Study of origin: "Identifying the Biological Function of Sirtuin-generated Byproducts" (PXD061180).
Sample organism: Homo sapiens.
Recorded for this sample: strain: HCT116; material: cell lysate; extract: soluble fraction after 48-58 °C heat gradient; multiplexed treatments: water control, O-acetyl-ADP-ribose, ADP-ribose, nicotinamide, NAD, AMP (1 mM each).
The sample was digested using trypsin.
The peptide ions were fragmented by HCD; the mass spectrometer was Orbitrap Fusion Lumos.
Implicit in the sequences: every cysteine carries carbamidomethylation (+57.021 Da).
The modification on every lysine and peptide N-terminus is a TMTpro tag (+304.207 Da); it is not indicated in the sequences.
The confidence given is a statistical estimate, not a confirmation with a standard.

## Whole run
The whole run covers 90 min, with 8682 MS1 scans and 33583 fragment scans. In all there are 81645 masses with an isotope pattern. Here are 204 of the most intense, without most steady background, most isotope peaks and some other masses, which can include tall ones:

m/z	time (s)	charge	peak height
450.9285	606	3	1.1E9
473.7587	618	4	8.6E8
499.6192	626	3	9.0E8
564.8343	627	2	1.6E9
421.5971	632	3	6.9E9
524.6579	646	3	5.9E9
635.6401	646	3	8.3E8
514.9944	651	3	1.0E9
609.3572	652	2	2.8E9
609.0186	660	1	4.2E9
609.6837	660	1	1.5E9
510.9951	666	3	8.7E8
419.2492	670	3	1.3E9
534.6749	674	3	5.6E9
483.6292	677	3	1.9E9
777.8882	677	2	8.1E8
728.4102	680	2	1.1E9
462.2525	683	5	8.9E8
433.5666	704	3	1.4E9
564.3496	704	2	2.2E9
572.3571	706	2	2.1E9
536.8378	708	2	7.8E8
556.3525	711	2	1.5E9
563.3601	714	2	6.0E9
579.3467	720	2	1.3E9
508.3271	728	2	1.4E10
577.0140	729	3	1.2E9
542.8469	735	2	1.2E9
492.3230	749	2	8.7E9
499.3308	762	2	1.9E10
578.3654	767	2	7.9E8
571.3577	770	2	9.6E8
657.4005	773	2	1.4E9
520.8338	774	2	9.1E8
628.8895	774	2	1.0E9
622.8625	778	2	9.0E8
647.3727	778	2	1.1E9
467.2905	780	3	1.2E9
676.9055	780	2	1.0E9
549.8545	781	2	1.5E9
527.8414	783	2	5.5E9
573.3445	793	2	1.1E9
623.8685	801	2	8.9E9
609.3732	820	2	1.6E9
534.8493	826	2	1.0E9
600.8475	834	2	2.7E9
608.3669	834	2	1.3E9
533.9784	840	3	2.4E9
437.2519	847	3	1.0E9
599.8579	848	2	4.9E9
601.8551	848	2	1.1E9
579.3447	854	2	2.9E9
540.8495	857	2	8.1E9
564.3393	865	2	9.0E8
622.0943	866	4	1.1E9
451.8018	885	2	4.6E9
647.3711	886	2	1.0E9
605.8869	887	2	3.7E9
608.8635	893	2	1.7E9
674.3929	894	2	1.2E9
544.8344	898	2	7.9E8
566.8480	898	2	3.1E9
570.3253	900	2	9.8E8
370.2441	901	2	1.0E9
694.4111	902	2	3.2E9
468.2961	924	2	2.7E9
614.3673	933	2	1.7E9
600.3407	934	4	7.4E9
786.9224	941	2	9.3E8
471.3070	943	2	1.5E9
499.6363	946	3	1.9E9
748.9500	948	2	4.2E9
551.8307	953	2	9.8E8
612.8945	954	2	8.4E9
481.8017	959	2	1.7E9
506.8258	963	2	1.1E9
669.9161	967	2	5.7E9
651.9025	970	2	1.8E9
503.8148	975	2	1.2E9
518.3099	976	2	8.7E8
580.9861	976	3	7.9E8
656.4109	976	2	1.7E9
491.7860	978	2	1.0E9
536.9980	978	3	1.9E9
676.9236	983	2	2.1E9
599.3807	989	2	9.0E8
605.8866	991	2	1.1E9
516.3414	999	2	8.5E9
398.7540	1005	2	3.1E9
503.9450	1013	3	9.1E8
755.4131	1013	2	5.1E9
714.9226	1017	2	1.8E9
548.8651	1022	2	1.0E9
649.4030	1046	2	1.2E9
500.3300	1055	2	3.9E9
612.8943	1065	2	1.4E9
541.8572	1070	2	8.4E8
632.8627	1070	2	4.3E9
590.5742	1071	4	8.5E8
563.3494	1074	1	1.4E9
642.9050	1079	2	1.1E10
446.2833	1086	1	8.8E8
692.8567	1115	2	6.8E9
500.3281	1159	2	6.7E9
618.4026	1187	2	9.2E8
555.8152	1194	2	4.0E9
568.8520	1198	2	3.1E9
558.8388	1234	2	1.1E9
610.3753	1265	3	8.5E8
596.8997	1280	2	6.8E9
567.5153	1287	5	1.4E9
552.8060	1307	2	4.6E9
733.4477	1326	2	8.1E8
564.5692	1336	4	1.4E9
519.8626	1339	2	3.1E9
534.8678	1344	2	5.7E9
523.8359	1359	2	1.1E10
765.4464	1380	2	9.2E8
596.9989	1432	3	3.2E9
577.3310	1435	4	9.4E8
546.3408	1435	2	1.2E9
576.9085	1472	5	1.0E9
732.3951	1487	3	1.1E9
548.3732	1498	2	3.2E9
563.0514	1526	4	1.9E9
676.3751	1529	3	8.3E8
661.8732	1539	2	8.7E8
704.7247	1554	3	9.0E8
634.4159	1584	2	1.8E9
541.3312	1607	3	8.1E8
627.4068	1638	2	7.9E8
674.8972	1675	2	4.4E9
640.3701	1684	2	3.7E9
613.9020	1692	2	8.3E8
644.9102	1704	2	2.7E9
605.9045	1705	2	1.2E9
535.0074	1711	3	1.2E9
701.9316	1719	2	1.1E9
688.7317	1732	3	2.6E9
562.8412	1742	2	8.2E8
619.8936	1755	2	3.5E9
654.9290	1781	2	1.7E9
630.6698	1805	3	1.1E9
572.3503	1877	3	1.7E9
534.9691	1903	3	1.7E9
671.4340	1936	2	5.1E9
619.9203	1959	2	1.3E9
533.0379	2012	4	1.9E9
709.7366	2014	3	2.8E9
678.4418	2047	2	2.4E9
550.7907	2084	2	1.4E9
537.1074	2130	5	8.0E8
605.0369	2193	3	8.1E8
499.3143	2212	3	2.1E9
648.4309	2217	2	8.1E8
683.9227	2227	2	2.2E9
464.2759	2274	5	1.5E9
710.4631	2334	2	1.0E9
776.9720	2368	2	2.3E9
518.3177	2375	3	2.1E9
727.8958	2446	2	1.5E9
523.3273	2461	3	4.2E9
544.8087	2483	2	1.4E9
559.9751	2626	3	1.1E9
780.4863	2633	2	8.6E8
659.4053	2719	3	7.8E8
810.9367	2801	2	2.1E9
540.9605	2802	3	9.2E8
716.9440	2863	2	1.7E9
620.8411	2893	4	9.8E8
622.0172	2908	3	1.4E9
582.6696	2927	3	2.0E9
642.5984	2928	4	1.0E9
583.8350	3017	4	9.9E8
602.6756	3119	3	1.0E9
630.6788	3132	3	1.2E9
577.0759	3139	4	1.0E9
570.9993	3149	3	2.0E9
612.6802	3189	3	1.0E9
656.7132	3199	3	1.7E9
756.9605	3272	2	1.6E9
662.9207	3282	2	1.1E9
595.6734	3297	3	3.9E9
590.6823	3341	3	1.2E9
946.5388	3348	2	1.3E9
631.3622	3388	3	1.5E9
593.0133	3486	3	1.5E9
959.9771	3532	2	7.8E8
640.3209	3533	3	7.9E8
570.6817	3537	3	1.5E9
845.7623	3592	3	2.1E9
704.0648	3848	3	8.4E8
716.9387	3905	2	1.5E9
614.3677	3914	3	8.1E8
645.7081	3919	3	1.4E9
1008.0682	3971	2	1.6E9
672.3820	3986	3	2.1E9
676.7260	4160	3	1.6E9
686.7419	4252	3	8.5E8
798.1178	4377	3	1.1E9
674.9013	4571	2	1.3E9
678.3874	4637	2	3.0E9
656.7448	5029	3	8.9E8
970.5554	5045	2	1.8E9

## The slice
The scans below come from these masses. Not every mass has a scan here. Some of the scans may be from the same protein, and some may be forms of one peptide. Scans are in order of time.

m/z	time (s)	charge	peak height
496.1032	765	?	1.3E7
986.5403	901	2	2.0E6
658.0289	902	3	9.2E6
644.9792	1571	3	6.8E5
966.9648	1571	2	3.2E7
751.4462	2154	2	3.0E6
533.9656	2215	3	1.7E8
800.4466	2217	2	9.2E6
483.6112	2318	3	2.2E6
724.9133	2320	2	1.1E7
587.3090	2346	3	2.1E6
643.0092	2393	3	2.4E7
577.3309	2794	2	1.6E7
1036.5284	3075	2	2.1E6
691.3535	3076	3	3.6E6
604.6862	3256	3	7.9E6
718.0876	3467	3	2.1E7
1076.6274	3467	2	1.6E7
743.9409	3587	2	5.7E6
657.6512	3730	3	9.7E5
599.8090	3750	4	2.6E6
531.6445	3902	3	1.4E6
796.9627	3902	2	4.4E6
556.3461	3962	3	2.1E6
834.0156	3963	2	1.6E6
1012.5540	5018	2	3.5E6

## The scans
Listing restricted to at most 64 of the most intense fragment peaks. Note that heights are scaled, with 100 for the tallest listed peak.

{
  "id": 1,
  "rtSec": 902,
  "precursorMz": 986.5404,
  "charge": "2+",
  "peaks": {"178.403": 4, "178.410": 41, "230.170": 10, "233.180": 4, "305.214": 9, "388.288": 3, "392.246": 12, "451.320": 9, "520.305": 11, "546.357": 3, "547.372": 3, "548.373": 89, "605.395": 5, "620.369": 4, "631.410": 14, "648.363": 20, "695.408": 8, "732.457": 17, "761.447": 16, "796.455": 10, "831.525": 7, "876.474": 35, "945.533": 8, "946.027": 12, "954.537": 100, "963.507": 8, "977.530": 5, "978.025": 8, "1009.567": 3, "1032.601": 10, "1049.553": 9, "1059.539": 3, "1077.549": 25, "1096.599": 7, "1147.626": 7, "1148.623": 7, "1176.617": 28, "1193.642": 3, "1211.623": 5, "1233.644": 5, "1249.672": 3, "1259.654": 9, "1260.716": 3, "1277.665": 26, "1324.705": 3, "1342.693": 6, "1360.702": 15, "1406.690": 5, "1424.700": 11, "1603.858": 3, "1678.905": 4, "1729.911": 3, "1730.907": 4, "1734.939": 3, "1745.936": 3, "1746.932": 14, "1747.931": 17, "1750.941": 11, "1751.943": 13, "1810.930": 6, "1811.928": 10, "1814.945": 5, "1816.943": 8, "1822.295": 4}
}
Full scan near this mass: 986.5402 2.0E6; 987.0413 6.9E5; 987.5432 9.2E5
Candidates:
1) SQQLDSNVTM(+15.99)PK (prob. 0.99)
Fragment annotation: 954.537 [precursor-CH4SO++]; 548.373 [y(2)+]; 876.474 [b(5)+]; 1176.617 [b(8)+]; 1277.665 [b(9)+]; 1077.549 [b(7)+]; 648.363 [b(3)+]; 732.457 [y(4)-CH4SO+]; 761.447 [b(4)+]; 1360.702 [b(10)-CH4SO+]; 631.410 [y(3)-CH4SO+]; 392.246 [b(1)+]; 520.305 [b(2)+]; 1424.700 [b(10)+]; 796.455 [y(4)+]; 1032.601 [y(7)-CH4SO+]; 1049.553 [a(7)+]; 1259.654 [b(9)-H2O+]; 305.214 [whole tag]; 451.320 [y(1)+]; 963.507 [b(6)+]; 695.408 [y(3)+]; 978.025 [precursor-NH3++]; 1148.623 [a(8)+]; 1096.599 [y(7)+]; 831.525 [y(5)-CH4SO+]; 1147.626 [y(8)-CH4SO+]; 1211.623 [y(8)+]; 1406.690 [b(10)-H2O+]; 977.530 [precursor-H2O++]; 620.369 [a(3)+]; 1324.705 [y(9)+]; 1249.672 [a(9)+]; 1260.716 [y(9)-CH4SO+]; 1009.567 [y(6)+]; 1059.539 [b(7)-H2O+]

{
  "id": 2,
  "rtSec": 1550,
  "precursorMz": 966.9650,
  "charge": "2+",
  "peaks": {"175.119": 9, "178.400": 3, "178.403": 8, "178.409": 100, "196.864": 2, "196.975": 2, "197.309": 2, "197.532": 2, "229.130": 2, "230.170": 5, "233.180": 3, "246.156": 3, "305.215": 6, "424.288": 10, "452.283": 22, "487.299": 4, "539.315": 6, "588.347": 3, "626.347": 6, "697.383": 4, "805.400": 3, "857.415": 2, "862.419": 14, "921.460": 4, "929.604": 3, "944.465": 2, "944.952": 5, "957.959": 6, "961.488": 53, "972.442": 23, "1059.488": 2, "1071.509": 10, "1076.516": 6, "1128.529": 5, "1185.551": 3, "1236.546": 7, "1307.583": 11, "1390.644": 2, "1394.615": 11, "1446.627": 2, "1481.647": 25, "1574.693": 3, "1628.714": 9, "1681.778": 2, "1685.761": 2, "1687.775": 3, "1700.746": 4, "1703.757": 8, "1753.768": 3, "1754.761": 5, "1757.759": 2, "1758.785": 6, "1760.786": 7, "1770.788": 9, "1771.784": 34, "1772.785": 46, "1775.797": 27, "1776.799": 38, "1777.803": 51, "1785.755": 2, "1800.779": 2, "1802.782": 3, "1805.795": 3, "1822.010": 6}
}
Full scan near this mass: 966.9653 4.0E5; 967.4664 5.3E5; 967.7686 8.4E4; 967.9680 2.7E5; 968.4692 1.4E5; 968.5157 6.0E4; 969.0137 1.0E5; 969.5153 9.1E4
Candidates:
1) FSSACDVGGCTGALAR (prob. 0.99)
Fragment annotation: 961.488 [y(10)+]; 1481.647 [y(15)+]; 972.442 [b(6)+]; 452.283 [b(1)+]; 862.419 [y(9)+]; 1307.583 [y(13)+]; 1394.615 [y(14)+]; 1071.509 [b(7)+]; 424.288 [a(1)+]; 175.119 [y(1)+]; 1236.546 [y(12)+]; 957.959 [precursor-H2O++]; 305.215 [whole tag]; 1076.516 [y(11)+]; 626.347 [b(3)+]; 539.315 [b(2)+]; 1128.529 [b(8)+]; 487.299 [y(5)+]; 697.383 [b(4)+]; 805.400 [y(8)+]; 1687.775 [b(14)+]; 1185.551 [b(9)+]; 246.156 [y(2)+]; 1574.693 [b(13)+]; 588.347 [y(6)+]; 1446.627 [b(11)+]; 857.415 [b(5)+]; 229.130 [y(2)-NH3+]; 1059.488 [y(11)-NH3+]; 944.465 [y(10)-NH3+]

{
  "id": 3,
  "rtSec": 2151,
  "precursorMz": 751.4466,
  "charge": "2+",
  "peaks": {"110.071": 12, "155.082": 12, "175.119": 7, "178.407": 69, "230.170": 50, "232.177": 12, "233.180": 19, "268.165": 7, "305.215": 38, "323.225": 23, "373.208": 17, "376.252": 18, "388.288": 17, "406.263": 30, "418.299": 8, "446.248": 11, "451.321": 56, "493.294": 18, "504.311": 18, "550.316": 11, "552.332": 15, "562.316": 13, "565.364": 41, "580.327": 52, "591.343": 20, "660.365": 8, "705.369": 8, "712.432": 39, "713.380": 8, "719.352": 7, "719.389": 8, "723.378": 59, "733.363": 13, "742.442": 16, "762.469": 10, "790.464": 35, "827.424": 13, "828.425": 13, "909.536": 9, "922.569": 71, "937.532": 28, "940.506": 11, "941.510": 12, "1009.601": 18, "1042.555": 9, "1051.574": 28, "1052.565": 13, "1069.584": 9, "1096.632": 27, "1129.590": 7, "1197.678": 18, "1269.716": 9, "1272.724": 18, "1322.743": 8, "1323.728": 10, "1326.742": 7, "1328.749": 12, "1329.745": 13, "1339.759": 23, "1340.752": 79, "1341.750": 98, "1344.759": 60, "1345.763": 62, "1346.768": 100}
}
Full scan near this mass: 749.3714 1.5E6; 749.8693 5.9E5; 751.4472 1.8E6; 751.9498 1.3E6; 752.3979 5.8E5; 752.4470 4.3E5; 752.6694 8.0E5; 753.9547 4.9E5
Candidates:
1) TSSPLFNK (prob. 0.99)
Fragment annotation: 922.569 [y(5)+]; 451.321 [y(1)+]; 580.327 [b(3)+]; 565.364 [y(2)+]; 712.432 [y(3)+]; 305.215 [whole tag]; 790.464 [b(5)+]; 406.263 [b(1)+]; 937.532 [b(6)+]; 1051.574 [b(7)+]; 1096.632 [y(7)+]; 1009.601 [y(6)+]; 493.294 [b(2)+]; 742.442 [precursor-H2O++]; 552.332 [a(3)+]; 562.316 [b(3)-H2O+]; 762.469 [a(5)+]; 909.536 [a(6)+]

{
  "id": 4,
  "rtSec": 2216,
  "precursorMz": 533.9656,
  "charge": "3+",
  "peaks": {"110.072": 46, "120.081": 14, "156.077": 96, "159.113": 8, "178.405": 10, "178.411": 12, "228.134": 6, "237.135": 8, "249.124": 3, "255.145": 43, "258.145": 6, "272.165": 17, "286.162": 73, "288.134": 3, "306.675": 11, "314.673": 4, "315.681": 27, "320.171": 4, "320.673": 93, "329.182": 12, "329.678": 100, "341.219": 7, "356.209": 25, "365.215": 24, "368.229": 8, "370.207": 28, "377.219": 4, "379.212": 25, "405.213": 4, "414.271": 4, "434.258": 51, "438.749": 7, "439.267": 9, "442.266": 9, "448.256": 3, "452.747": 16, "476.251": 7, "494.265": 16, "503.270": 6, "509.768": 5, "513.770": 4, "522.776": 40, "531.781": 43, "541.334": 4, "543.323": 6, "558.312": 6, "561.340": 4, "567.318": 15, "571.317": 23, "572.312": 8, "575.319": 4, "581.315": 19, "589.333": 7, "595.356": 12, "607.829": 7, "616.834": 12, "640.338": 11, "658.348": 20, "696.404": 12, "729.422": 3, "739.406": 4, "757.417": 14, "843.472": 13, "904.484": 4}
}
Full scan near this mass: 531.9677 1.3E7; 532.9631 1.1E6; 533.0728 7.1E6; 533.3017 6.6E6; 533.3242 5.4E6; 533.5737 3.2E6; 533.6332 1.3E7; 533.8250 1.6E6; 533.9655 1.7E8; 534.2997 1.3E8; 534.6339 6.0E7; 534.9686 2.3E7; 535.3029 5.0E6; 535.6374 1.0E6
Candidates:
1) EHSVFTGVAIVH (prob. 0.99)
Fragment annotation: 329.678 [b(3)++]; 156.077 [y(1)+]; 320.673 [b(3)-H2O++]; 286.162 [b(2)++]; 434.258 [b(1)+]; 110.072 [Imm-H]; 255.145 [y(2)+]; 531.781 [b(7)++]; 522.776 [b(7)-H2O++]; 370.207 [b(4)-H2O++]; 379.212 [b(4)++]; 571.317 [b(2)+]; 658.348 [b(3)+]; 581.315 [b(8)++]; 452.747 [b(5)++]; 494.265 [b(6)-H2O++]; 120.081 [Imm-F]; 757.417 [b(4)+]; 843.472 [y(8)+]; 595.356 [y(6)+]; 616.834 [b(9)++]; 329.182 [internal-TGVA]; 696.404 [y(7)+]; 640.338 [b(3)-H2O+]; 439.267 [y(4)+]; 572.312 [b(8)-H2O++]; 368.229 [y(3)+]; 237.135 [y(2)-H2O+]; 341.219 [internal-GVAI]; 607.829 [b(9)-H2O++]; 503.270 [b(6)++]; 228.134 [internal-GVA]; 543.323 [a(2)+]; 258.145 [internal-TGV]; 739.406 [b(4)-H2O+]; 405.213 [internal-VFTG]; 904.484 [b(5)+]; 249.124 [internal-FT]; 729.422 [a(4)+]

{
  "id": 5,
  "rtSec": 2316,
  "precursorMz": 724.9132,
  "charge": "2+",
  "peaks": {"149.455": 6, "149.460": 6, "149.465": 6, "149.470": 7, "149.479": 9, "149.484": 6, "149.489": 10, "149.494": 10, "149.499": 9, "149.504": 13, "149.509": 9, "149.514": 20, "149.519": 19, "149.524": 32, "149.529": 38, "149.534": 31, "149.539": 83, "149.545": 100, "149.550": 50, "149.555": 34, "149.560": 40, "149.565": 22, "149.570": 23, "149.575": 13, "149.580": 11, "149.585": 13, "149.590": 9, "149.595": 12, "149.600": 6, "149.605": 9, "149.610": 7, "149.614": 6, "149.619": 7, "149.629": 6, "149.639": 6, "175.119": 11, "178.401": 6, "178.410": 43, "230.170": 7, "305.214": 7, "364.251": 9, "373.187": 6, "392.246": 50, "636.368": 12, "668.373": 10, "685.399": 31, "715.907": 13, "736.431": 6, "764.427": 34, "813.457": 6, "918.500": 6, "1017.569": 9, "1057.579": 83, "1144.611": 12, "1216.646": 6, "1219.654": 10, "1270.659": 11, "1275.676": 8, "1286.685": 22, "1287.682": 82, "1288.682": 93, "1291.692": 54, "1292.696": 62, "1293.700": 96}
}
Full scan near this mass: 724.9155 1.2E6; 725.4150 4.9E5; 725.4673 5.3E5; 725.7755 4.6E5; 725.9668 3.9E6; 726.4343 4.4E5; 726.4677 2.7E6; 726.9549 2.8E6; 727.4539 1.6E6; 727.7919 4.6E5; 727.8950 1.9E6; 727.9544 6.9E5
Candidates:
1) SPFQPGVLGSR (prob. 0.99)
Fragment annotation: 1057.579 [y(10)+]; 392.246 [b(1)+]; 764.427 [b(4)+]; 685.399 [y(7)+]; 715.907 [precursor-H2O++]; 636.368 [b(3)+]; 175.119 [y(1)+]; 668.373 [y(7)-NH3+]; 364.251 [a(1)+]; 1017.569 [b(7)+]; 305.214 [whole tag]; 813.457 [y(8)+]; 736.431 [a(4)+]; 918.500 [b(6)+]

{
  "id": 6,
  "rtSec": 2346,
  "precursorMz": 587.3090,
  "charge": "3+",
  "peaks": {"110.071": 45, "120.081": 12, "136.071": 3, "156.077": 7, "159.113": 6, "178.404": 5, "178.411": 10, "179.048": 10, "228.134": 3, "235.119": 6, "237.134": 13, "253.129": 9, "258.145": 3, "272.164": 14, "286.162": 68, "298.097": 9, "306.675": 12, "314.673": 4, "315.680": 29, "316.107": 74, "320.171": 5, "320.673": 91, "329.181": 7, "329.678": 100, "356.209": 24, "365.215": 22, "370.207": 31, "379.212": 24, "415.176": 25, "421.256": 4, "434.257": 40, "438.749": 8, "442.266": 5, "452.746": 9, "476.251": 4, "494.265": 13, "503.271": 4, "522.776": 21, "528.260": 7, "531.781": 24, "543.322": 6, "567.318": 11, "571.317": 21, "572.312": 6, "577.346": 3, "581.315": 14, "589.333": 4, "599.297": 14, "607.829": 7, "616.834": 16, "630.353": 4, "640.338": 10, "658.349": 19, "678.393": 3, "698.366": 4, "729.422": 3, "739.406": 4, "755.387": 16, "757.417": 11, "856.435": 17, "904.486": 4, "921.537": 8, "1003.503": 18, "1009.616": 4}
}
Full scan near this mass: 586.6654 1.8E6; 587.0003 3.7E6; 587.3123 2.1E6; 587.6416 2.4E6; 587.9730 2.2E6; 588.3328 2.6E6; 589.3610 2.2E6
Relative to scan 4, the neutral mass is about 160.03 Da heavier. Recurring here: that scan's b(4)+, b(4)++, b(5)+, b(5)++, b(6)++, b(7)++, b(8)++ and b(9)++. Moved by the same mass: that scan's y(1)+ to 316.107 (y(2)+ here), y(2)+ to 415.176 (y(3)+ here), y(3)+ to 528.260 (y(4)+ here), y(4)+ to 599.297 (y(5)+ here), y(6)+ to 755.387 (y(7)+ here).
Candidates:
1) EHSVFTGVAIVHC (prob. 0.99)
Fragment annotation: 329.678 [b(3)++]; 320.673 [b(3)-H2O++]; 316.107 [y(2)+]; 286.162 [b(2)++]; 110.071 [Imm-H]; 434.257 [b(1)+]; 370.207 [b(4)-H2O++]; 415.176 [y(3)+]; 379.212 [b(4)++]; 531.781 [b(7)++]; 571.317 [b(2)+]; 522.776 [b(7)-H2O++]; 658.349 [b(3)+]; 1003.503 [y(9)+]; 856.435 [y(8)+]; 755.387 [y(7)+]; 616.834 [b(9)++]; 581.315 [b(8)++]; 599.297 [y(5)+]; 494.265 [b(6)-H2O++]; 237.134 [internal-VH]; 120.081 [Imm-F]; 757.417 [b(4)+]; 640.338 [b(3)-H2O+]; 179.048 [y(1)+]; 452.746 [b(5)++]; 298.097 [y(2)-H2O+]; 607.829 [b(9)-H2O++]; 528.260 [y(4)+]; 329.181 [internal-TGVA]; 572.312 [b(8)-H2O++]; 543.322 [a(2)+]; 421.256 [internal-AIVH]; 630.353 [a(3)+]; 739.406 [b(4)-H2O+]; 503.271 [b(6)++]; 698.366 [y(6)+]; 904.486 [b(5)+]; 228.134 [internal-GVA]; 258.145 [internal-TGV]; 729.422 [a(4)+]

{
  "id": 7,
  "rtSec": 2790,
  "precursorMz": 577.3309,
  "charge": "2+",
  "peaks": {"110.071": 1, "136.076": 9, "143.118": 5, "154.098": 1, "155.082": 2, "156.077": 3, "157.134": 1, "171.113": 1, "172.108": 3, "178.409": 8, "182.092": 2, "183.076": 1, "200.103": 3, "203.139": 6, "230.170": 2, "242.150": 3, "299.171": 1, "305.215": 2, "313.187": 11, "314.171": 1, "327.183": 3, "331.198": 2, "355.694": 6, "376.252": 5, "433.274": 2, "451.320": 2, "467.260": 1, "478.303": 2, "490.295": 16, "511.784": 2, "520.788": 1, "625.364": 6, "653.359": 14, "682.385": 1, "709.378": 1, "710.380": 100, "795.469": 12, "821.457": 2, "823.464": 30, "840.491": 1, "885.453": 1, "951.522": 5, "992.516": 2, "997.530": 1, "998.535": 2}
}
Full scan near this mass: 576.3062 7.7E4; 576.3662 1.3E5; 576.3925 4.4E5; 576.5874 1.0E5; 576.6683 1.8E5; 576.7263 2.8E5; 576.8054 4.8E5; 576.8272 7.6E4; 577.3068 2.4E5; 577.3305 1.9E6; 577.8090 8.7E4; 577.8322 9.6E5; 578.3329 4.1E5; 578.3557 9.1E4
Candidates:
1) AGGYGIQAL (prob. 0.99)
Fragment annotation: 710.380 [b(5)+]; 823.464 [b(6)+]; 490.295 [b(3)+]; 653.359 [b(4)+]; 795.469 [a(6)+]; 313.187 [y(3)-H2O+]; 136.076 [Imm-Y]; 203.139 [y(2)+]; 625.364 [a(4)+]; 951.522 [b(7)+]; 376.252 [b(1)+]; 143.118 [internal-GI-CO]; 200.103 [internal-QA]; 172.108 [internal-QA-CO]; 242.150 [internal-IQ]; 433.274 [b(2)+]; 331.198 [y(3)+]; 305.215 [whole tag]; 171.113 [internal-GI]; 682.385 [a(5)+]; 314.171 [y(3)-NH3+]; 299.171 [internal-GIQ]

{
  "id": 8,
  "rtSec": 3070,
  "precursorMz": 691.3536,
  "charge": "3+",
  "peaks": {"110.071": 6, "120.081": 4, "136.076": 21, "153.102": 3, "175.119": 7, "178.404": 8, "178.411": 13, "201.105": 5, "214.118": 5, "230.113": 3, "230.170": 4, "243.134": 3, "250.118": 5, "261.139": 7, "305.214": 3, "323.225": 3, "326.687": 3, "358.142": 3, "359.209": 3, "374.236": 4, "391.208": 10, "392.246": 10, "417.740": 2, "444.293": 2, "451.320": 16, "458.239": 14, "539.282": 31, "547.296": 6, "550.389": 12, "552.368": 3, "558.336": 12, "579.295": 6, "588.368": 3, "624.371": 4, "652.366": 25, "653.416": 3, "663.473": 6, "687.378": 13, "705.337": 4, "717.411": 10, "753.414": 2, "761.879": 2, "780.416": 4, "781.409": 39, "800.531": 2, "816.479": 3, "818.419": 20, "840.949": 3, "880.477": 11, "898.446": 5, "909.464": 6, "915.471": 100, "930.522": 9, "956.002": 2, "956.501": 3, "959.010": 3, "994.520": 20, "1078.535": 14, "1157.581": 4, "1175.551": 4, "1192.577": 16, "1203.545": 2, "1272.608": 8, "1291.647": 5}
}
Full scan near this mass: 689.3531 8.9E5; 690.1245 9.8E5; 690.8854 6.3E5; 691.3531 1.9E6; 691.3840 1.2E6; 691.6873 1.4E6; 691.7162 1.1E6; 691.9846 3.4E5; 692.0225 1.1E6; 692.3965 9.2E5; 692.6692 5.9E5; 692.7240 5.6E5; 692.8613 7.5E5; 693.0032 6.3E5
Candidates:
1) SM(+15.99)LEVNYPMENGIVR (prob. 0.99)
Fragment annotation: 915.471 [y(8)+]; 781.409 [b(4)+]; 539.282 [b(2)+]; 652.366 [b(3)+]; 136.076 [Imm-Y]; 818.419 [y(7)+]; 994.520 [b(6)+]; 1192.577 [y(10)+]; 458.239 [y(8)++]; 1078.535 [y(9)+]; 687.378 [y(6)+]; 558.336 [y(5)+]; 880.477 [b(5)+]; 392.246 [b(1)+]; 717.411 [b(4)-CH4SO+]; 930.522 [b(6)-CH4SO+]; 175.119 [y(1)+]; 214.118 [internal-VN]; 1291.647 [y(11)+]; 898.446 [y(8)-NH3+]; 1175.551 [y(10)-NH3+]; 1157.581 [b(7)+]; 624.371 [a(3)+]; 305.214 [whole tag]; 588.368 [b(3)-CH4SO+]; 816.479 [b(5)-CH4SO+]; 243.134 [internal-LE]; 358.142 [internal-PME]; 444.293 [y(4)+]; 753.414 [a(4)+]

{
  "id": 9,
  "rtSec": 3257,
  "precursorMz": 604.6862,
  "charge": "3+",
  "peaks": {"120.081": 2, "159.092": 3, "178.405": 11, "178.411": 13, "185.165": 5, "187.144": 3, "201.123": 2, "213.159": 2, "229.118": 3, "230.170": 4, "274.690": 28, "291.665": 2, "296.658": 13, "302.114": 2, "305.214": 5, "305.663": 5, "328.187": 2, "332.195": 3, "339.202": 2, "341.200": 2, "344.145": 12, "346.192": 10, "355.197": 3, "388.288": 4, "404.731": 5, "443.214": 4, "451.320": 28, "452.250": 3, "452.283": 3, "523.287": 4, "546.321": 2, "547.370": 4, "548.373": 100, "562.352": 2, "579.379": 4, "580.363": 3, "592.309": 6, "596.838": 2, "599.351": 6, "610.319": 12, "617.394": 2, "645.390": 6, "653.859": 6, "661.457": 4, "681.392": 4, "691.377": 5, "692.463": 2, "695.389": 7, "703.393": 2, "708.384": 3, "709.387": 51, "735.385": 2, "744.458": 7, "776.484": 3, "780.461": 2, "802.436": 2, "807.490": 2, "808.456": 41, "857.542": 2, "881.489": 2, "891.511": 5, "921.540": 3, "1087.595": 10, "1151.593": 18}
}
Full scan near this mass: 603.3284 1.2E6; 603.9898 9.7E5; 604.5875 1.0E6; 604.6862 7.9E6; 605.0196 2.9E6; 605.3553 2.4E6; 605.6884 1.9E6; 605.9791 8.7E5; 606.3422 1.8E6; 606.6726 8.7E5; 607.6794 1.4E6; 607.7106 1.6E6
Candidates:
1) M(+15.99)ASVVIDDLPK (prob. 0.99)
Fragment annotation: 548.373 [y(2)+]; 709.387 [b(4)+]; 808.456 [b(5)+]; 451.320 [y(1)+]; 274.690 [y(2)++]; 1151.593 [b(8)+]; 610.319 [b(3)+]; 344.145 [internal-IDD]; 1087.595 [b(8)-CH4SO+]; 744.458 [b(5)-CH4SO+]; 645.390 [y(9)++]; 592.309 [b(3)-H2O+]; 691.377 [b(4)-H2O+]; 185.165 [internal-VI-CO]; 305.214 [whole tag]; 891.511 [y(5)+]; 523.287 [b(2)+]; 443.214 [internal-VIDD]; 681.392 [a(4)+]; 661.457 [y(3)+]; 452.250 [b(1)+]; 921.540 [b(6)+]; 776.484 [y(4)+]; 229.118 [internal-ID]; 213.159 [internal-VI]; 328.187 [internal-VID]; 201.123 [internal-ID-CO]; 546.321 [b(3)-CH4SO+]; 857.542 [b(6)-CH4SO+]; 780.461 [a(5)+]

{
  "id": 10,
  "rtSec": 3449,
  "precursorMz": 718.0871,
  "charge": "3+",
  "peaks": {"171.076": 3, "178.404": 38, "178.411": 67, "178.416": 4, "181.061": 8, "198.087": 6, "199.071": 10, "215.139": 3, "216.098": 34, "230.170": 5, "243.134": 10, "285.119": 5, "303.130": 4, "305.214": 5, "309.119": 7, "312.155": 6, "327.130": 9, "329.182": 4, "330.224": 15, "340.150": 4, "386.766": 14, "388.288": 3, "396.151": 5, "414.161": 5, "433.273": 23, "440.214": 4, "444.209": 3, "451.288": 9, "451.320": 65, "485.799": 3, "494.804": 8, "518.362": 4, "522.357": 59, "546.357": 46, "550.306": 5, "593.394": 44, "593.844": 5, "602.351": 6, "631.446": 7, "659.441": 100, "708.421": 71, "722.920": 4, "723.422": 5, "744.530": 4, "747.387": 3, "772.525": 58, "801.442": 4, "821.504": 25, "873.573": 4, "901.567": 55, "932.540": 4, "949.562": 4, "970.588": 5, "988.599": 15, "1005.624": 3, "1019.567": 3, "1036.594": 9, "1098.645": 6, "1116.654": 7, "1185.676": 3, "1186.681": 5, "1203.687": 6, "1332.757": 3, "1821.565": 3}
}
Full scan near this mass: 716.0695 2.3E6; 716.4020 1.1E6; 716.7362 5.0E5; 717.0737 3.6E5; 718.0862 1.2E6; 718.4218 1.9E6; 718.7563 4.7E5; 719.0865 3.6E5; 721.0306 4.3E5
Candidates:
1) QLLLESQSQLDAAK (prob. 0.99)
Fragment annotation: 659.441 [b(3)+]; 708.421 [y(4)+]; 451.320 [y(1)+]; 522.357 [y(2)+]; 772.525 [b(4)+]; 901.567 [b(5)+]; 546.357 [b(2)+]; 593.394 [y(3)+]; 216.098 [internal-SQ]; 821.504 [y(5)+]; 433.273 [b(1)+]; 988.599 [b(6)+]; 243.134 [internal-LE]; 1036.594 [y(7)+]; 1116.654 [b(7)+]; 631.446 [a(3)+]; 1098.645 [b(7)-H2O+]; 1203.687 [b(8)+]; 198.087 [internal-SQ-H2O]; 305.214 [whole tag]; 285.119 [internal-SQS-H2O]; 970.588 [b(6)-H2O+]; 329.182 [internal-SQL]; 949.562 [y(6)+]; 303.130 [internal-SQS]; 873.573 [a(5)+]; 932.540 [y(6)-NH3+]; 744.530 [a(4)+]; 518.362 [a(2)+]; 1185.676 [b(8)-H2O+]; 215.139 [internal-LE-CO]; 444.209 [internal-SQLD]; 1019.567 [y(7)-NH3+]

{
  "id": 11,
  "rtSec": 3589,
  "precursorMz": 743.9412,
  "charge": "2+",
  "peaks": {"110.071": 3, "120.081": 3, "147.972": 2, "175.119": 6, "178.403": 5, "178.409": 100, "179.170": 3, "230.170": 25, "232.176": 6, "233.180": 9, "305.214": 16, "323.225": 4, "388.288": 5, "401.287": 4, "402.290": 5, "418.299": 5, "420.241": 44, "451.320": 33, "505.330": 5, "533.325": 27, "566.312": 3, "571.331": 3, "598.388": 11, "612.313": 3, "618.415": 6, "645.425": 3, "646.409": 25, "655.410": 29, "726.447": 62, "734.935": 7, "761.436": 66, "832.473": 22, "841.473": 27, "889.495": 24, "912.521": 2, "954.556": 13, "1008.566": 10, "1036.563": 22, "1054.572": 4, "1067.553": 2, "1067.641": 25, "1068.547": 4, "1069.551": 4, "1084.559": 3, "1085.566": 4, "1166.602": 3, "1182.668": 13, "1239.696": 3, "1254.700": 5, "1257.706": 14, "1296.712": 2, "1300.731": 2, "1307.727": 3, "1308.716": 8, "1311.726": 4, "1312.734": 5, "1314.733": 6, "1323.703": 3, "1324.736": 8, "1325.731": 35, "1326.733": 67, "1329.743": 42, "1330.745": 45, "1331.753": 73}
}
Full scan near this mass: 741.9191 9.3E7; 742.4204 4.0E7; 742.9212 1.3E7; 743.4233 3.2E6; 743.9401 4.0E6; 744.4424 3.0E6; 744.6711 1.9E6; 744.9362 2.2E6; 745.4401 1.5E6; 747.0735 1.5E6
Candidates:
1) DLLDAGFK (prob. 0.99)
Fragment annotation: 761.436 [b(4)+]; 726.447 [y(4)+]; 420.241 [b(1)+]; 451.320 [y(1)+]; 655.410 [y(3)+]; 533.325 [b(2)+]; 841.473 [y(5)+]; 646.409 [b(3)+]; 1067.641 [y(7)+]; 889.495 [b(6)+]; 1036.563 [b(7)+]; 832.473 [b(5)+]; 305.214 [whole tag]; 954.556 [y(6)+]; 598.388 [y(2)+]; 1008.566 [a(7)+]; 734.935 [precursor-H2O++]; 618.415 [a(3)+]; 505.330 [a(2)+]; 120.081 [Imm-F]

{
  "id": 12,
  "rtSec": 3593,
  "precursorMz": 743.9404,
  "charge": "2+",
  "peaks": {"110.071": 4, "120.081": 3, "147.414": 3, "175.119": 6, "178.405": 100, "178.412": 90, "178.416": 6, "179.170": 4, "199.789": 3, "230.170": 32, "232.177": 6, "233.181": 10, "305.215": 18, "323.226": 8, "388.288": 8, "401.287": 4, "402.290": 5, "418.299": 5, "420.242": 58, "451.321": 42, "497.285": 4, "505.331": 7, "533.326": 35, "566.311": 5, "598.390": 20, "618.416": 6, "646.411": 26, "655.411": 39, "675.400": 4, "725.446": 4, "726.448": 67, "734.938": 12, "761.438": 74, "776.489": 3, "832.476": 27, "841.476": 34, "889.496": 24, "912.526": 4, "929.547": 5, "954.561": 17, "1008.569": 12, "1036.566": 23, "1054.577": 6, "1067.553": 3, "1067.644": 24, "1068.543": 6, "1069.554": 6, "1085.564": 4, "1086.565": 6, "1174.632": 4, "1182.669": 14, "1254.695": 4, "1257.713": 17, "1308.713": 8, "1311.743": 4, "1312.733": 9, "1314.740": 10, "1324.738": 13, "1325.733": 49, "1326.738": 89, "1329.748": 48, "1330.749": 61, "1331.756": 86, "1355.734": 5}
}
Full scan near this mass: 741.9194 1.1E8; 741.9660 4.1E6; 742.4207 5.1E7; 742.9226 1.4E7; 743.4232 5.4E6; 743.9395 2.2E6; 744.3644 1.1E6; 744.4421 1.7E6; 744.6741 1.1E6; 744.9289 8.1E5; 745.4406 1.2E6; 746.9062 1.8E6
Same precursor as scan 11 and at about the same time. Recurring here: scan 11's b(7)+, y(1)+, y(2)+, y(3)+, y(4)+, y(5)+, y(6)+ and y(7)+.
Candidates:
1) DLLDAGFK (prob. 0.99)
Fragment annotation: 761.438 [b(4)+]; 726.448 [y(4)+]; 420.242 [b(1)+]; 451.321 [y(1)+]; 655.411 [y(3)+]; 533.326 [b(2)+]; 841.476 [y(5)+]; 832.476 [b(5)+]; 646.411 [b(3)+]; 1067.644 [y(7)+]; 889.496 [b(6)+]; 1036.566 [b(7)+]; 598.390 [y(2)+]; 305.215 [whole tag]; 954.561 [y(6)+]; 734.938 [precursor-H2O++]; 1008.569 [a(7)+]; 505.331 [a(2)+]; 618.416 [a(3)+]; 120.081 [Imm-F]

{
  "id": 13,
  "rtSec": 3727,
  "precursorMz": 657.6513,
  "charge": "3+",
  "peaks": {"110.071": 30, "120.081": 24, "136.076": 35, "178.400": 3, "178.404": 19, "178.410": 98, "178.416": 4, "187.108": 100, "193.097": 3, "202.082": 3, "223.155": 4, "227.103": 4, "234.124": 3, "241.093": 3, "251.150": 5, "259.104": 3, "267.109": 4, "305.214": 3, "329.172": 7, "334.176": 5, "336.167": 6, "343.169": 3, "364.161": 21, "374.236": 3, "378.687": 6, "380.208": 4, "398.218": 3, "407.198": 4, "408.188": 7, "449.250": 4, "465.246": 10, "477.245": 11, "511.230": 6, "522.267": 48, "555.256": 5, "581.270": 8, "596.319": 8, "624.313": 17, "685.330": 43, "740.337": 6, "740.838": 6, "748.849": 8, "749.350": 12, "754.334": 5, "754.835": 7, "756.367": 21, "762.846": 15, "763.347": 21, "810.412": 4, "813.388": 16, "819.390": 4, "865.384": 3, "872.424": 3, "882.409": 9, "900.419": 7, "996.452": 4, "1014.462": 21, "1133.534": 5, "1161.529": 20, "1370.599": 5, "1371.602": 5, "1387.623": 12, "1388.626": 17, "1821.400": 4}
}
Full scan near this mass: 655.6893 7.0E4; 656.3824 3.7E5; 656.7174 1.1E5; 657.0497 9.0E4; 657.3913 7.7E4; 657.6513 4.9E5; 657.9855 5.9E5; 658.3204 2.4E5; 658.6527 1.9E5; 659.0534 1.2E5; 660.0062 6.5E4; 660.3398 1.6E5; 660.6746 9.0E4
Candidates:
1) CGYAGSNFPEHIFPA (prob. 0.99)
Fragment annotation: 187.108 [y(2)+]; 522.267 [b(2)+]; 685.330 [b(3)+]; 136.076 [Imm-Y]; 110.071 [Imm-H]; 120.081 [Imm-F]; 364.161 [internal-PEH]; 756.367 [b(4)+]; 1014.462 [b(7)+]; 763.347 [b(11)++ isotope]; 1161.529 [b(8)+]; 624.313 [internal-PEHIF]; 1388.626 [b(10)+ isotope]; 813.388 [b(5)+]; 762.846 [b(11)++]; 1387.623 [b(10)+]; 477.245 [internal-PEHI]; 465.246 [b(1)+]; 882.409 [b(6)-H2O+]; 900.419 [b(6)+]; 754.835 [b(11)-NH3++ isotope]; 511.230 [internal-FPEH]; 251.150 [internal-HI]; 1371.602 [b(10)-NH3+ isotope]; 1370.599 [b(10)-NH3+]; 754.334 [b(11)-NH3++]; 1133.534 [a(8)+]; 334.176 [y(3)+]; 810.412 [y(7)+]; 267.109 [internal-EH]; 223.155 [internal-HI-CO]; 819.390 [b(12)++]; 227.103 [internal-PE]; 996.452 [b(7)-H2O+]; 305.214 [whole tag]; 259.104 [internal-GSN]; 398.218 [internal-HIF]; 202.082 [internal-SN]; 241.093 [internal-GSN-H2O]; 872.424 [a(6)+]

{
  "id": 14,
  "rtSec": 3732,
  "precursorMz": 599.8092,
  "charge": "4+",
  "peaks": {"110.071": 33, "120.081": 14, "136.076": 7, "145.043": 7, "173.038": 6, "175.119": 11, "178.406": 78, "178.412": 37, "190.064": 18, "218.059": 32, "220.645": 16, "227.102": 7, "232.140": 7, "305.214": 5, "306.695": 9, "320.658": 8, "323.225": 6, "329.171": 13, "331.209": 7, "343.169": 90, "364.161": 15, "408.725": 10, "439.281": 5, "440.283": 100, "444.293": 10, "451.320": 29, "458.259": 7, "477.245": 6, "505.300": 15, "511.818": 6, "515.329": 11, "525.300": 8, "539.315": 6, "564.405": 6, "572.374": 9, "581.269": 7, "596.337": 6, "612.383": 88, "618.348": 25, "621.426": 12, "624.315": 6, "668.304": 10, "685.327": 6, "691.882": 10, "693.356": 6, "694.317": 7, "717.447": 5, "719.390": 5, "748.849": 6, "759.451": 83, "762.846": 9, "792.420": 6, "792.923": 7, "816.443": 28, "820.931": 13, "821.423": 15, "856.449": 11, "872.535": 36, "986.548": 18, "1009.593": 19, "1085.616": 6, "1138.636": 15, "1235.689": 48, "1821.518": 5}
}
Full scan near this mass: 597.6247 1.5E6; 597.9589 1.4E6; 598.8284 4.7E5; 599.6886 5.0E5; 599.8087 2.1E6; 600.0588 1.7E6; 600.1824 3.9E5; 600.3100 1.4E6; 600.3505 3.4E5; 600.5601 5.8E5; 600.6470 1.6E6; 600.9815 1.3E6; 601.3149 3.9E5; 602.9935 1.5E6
Against scan 13, this peptide measures about 425.28 Da heavier. Recurring here: scan 13's b(3)+ and b(11)++. Shifted by that mass: scan 13's y(2)+ to 612.383 (y(6)+ here), y(3)+ to 759.451 (y(7)+ here), y(7)+ to 1235.689 (y(11)+ here).
Candidates:
1) CGYAGSNFPEHIFPALVGR (prob. 0.99)
Fragment annotation: 612.383 [y(6)+]; 759.451 [y(7)+]; 1235.689 [y(11)+]; 872.535 [y(8)+]; 110.071 [Imm-H]; 618.348 [y(11)++]; 1009.593 [y(9)+]; 505.300 [y(9)++]; 364.161 [internal-PEH]; 1138.636 [y(10)+]; 120.081 [Imm-F]; 820.931 [y(15)++]; 515.329 [y(5)+]; 175.119 [y(1)+]; 856.449 [y(16)++]; 444.293 [y(4)+]; 691.882 [y(12)++]; 306.695 [y(6)++]; 762.846 [b(11)++]; 331.209 [y(3)+]; 792.923 [y(14)++ isotope]; 232.140 [y(2)+]; 136.076 [Imm-Y]; 227.102 [internal-PE]; 624.315 [internal-PEHIF]; 792.420 [y(14)++]; 685.327 [b(3)+]; 477.245 [internal-PEHI]; 305.214 [whole tag]

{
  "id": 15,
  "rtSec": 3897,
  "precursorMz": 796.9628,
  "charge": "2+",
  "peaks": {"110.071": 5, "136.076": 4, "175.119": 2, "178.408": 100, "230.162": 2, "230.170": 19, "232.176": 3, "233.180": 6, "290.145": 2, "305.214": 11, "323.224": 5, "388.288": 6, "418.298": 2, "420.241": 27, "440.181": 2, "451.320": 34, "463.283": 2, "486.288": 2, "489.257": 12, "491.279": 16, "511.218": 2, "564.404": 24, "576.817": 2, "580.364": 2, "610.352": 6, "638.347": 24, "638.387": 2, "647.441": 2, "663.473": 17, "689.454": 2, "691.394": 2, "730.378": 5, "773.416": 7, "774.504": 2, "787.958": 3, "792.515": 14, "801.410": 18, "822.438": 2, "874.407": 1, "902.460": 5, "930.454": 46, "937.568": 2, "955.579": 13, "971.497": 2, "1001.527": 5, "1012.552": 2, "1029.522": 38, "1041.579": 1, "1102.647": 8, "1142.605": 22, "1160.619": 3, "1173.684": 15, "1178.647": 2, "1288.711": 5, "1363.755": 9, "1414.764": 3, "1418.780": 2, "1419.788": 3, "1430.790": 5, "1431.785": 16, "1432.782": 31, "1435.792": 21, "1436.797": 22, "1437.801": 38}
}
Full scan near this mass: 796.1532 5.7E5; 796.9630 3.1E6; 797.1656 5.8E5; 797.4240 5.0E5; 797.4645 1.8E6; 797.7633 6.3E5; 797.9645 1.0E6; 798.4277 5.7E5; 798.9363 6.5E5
Candidates:
1) DAFYEVLK (prob. 0.99)
Fragment annotation: 930.454 [b(5)+]; 1029.522 [b(6)+]; 451.320 [y(1)+]; 420.241 [b(1)+]; 638.347 [b(3)+]; 564.404 [y(2)+]; 1142.605 [b(7)+]; 801.410 [b(4)+]; 663.473 [y(3)+]; 491.279 [b(2)+]; 1173.684 [y(7)+]; 792.515 [y(4)+]; 955.579 [y(5)+]; 305.214 [whole tag]; 1102.647 [y(6)+]; 773.416 [a(4)+]; 610.352 [a(3)+]; 1001.527 [a(6)+]; 902.460 [a(5)+]; 136.076 [Imm-Y]; 787.958 [precursor-H2O++]; 511.218 [internal-AFYE]; 463.283 [a(2)+]; 774.504 [y(4)-H2O+]; 440.181 [internal-FYE]; 937.568 [y(5)-H2O+]

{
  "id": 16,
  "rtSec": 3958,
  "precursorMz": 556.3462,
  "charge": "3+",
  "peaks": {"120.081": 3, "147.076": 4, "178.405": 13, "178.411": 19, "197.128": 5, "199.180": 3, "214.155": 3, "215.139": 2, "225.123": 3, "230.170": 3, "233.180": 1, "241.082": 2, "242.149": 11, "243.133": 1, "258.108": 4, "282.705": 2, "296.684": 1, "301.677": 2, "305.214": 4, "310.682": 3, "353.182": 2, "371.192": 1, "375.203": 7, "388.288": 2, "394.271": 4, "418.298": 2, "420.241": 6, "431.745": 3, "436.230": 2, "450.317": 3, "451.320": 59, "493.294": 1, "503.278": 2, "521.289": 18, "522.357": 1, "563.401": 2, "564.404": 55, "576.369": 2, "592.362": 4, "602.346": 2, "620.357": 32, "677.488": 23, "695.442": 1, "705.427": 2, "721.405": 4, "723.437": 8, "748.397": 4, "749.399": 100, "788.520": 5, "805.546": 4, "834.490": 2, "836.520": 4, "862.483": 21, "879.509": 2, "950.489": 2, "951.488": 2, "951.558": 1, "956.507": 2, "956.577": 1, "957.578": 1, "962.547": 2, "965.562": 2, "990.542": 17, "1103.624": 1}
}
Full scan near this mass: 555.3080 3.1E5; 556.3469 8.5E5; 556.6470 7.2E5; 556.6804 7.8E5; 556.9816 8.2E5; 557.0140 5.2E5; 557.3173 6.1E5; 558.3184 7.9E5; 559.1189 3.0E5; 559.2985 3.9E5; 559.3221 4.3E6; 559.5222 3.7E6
Candidates:
1) DTVELQLLK (prob. 0.99)
Fragment annotation: 749.399 [b(4)+]; 451.320 [y(1)+]; 564.404 [y(2)+]; 620.357 [b(3)+]; 677.488 [y(3)+]; 862.483 [b(5)+]; 521.289 [b(2)+]; 990.542 [b(6)+]; 242.149 [internal-LQ]; 420.241 [b(1)+]; 788.520 [y(4)-NH3+]; 592.362 [a(3)+]; 305.214 [whole tag]; 721.405 [a(4)+]; 805.546 [y(4)+]; 225.123 [internal-EL-H2O]; 214.155 [internal-LQ-CO]; 834.490 [a(5)+]; 503.278 [b(2)-H2O+]; 962.547 [a(6)+]; 353.182 [internal-ELQ-H2O]; 602.346 [b(3)-H2O+]; 215.139 [internal-EL-CO]; 282.705 [y(2)++]; 243.133 [internal-EL]; 371.192 [internal-ELQ]; 1103.624 [b(7)+]; 493.294 [a(2)+]

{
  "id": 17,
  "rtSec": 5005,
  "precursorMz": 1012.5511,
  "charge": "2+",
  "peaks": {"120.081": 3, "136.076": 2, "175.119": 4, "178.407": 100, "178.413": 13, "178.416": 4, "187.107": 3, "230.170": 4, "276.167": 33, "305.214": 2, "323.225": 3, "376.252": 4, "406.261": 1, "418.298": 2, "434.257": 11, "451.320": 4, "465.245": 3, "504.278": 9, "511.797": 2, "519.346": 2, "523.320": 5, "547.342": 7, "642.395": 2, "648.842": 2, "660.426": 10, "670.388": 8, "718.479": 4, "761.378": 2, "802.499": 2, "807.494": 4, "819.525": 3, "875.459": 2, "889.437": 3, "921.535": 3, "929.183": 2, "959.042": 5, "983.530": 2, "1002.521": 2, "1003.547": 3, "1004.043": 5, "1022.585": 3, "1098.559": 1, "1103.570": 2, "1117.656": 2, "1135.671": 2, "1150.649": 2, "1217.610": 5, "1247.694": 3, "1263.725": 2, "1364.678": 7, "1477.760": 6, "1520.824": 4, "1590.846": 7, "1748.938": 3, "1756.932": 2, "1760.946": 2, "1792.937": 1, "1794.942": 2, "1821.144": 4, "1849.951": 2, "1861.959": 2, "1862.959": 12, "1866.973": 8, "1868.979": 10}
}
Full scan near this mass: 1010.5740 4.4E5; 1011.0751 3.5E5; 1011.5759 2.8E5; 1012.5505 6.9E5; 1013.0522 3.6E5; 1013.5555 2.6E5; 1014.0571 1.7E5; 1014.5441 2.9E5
Candidates:
1) ELLFNTIQAADIDTR (prob. 0.99)
Fragment annotation: 276.167 [y(2)+]; 434.257 [b(1)+]; 660.426 [b(3)+]; 504.278 [y(4)+]; 547.342 [b(2)+]; 1364.678 [y(12)+]; 1590.846 [y(14)+]; 1477.760 [y(13)+]; 1217.610 [y(11)+]; 1004.043 [precursor-NH3++]; 807.494 [b(4)+]; 1520.824 [b(11)+]; 175.119 [y(1)+]; 1003.547 [precursor-H2O++]; 1748.938 [b(13)+]; 921.535 [b(5)+]; 1022.585 [b(6)+]; 889.437 [y(8)+]; 120.081 [Imm-F]; 1002.521 [y(9)+]; 1263.725 [b(8)+]; 1103.570 [y(10)+]; 305.214 [whole tag]; 1117.656 [b(7)-H2O+]; 761.378 [y(7)+]; 1135.671 [b(7)+]; 519.346 [a(2)+]; 406.261 [a(1)+]

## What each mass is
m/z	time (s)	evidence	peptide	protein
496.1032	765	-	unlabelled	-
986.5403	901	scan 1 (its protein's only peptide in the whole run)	SQQLDSNVTM(+15.99)PK	GEMIN2 (rests on one peptide)
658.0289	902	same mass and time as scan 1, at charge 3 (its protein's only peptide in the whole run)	SQQLDSNVTM(+15.99)PK	GEMIN2 (rests on one peptide)
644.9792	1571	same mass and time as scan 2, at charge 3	FSSACDVGGCTGALAR	ASMTL
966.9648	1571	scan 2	FSSACDVGGCTGALAR	ASMTL
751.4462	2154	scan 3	TSSPLFNK	KIAA1671
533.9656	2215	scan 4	EHSVFTGVAIVH	ASMTL
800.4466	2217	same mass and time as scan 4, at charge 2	EHSVFTGVAIVH	ASMTL
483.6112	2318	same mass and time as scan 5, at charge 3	SPFQPGVLGSR	KIAA1671
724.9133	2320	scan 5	SPFQPGVLGSR	KIAA1671
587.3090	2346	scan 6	EHSVFTGVAIVHC	ASMTL
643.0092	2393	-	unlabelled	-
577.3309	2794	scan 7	AGGYGIQAL	ASMTL
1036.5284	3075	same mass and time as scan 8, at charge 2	SM(+15.99)LEVNYPMENGIVR	ACTR2
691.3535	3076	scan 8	SM(+15.99)LEVNYPMENGIVR	ACTR2
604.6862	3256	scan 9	M(+15.99)ASVVIDDLPK	ERCC6L
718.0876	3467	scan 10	QLLLESQSQLDAAK	RRBP1
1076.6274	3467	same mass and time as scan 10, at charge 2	QLLLESQSQLDAAK	RRBP1
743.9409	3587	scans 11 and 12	DLLDAGFK	FAM83G
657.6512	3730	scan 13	CGYAGSNFPEHIFPA	ACTR2
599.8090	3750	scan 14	CGYAGSNFPEHIFPALVGR	ACTR2
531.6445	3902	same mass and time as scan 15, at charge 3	DAFYEVLK	FAM83G
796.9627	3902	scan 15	DAFYEVLK	FAM83G
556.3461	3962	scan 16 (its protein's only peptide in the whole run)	DTVELQLLK	TRUB2 (rests on one peptide)
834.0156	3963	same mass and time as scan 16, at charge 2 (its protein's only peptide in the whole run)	DTVELQLLK	TRUB2 (rests on one peptide)
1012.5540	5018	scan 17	ELLFNTIQAADIDTR	ACTR2

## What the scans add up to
- Scans 2, 4, 6 and 7: 4 peptides of Probable bifunctional dTTP/UTP pyrophosphatase/methyltransferase protein (ASMTL, O95671). These scans cover residues 118-130, 173-181 and 452-467 of its 621 residues.
- Scans 3 and 5: 2 peptides of Uncharacterized protein KIAA1671 (KIAA1671, Q9BY89). These scans cover residues 126-133 and 1760-1770 of its 1806 residues.
- Scans 8, 13, 14 and 17: 4 peptides of Actin-related protein 2 (ACTR2, P61160). These scans cover residues 20-38, 66-80 and 280-294 of its 394 residues.
- Scans 11, 12 and 15: 2 peptides of Protein FAM83G (FAM83G, A6ND36). These scans cover residues 44-51 and 191-198 of its 823 residues.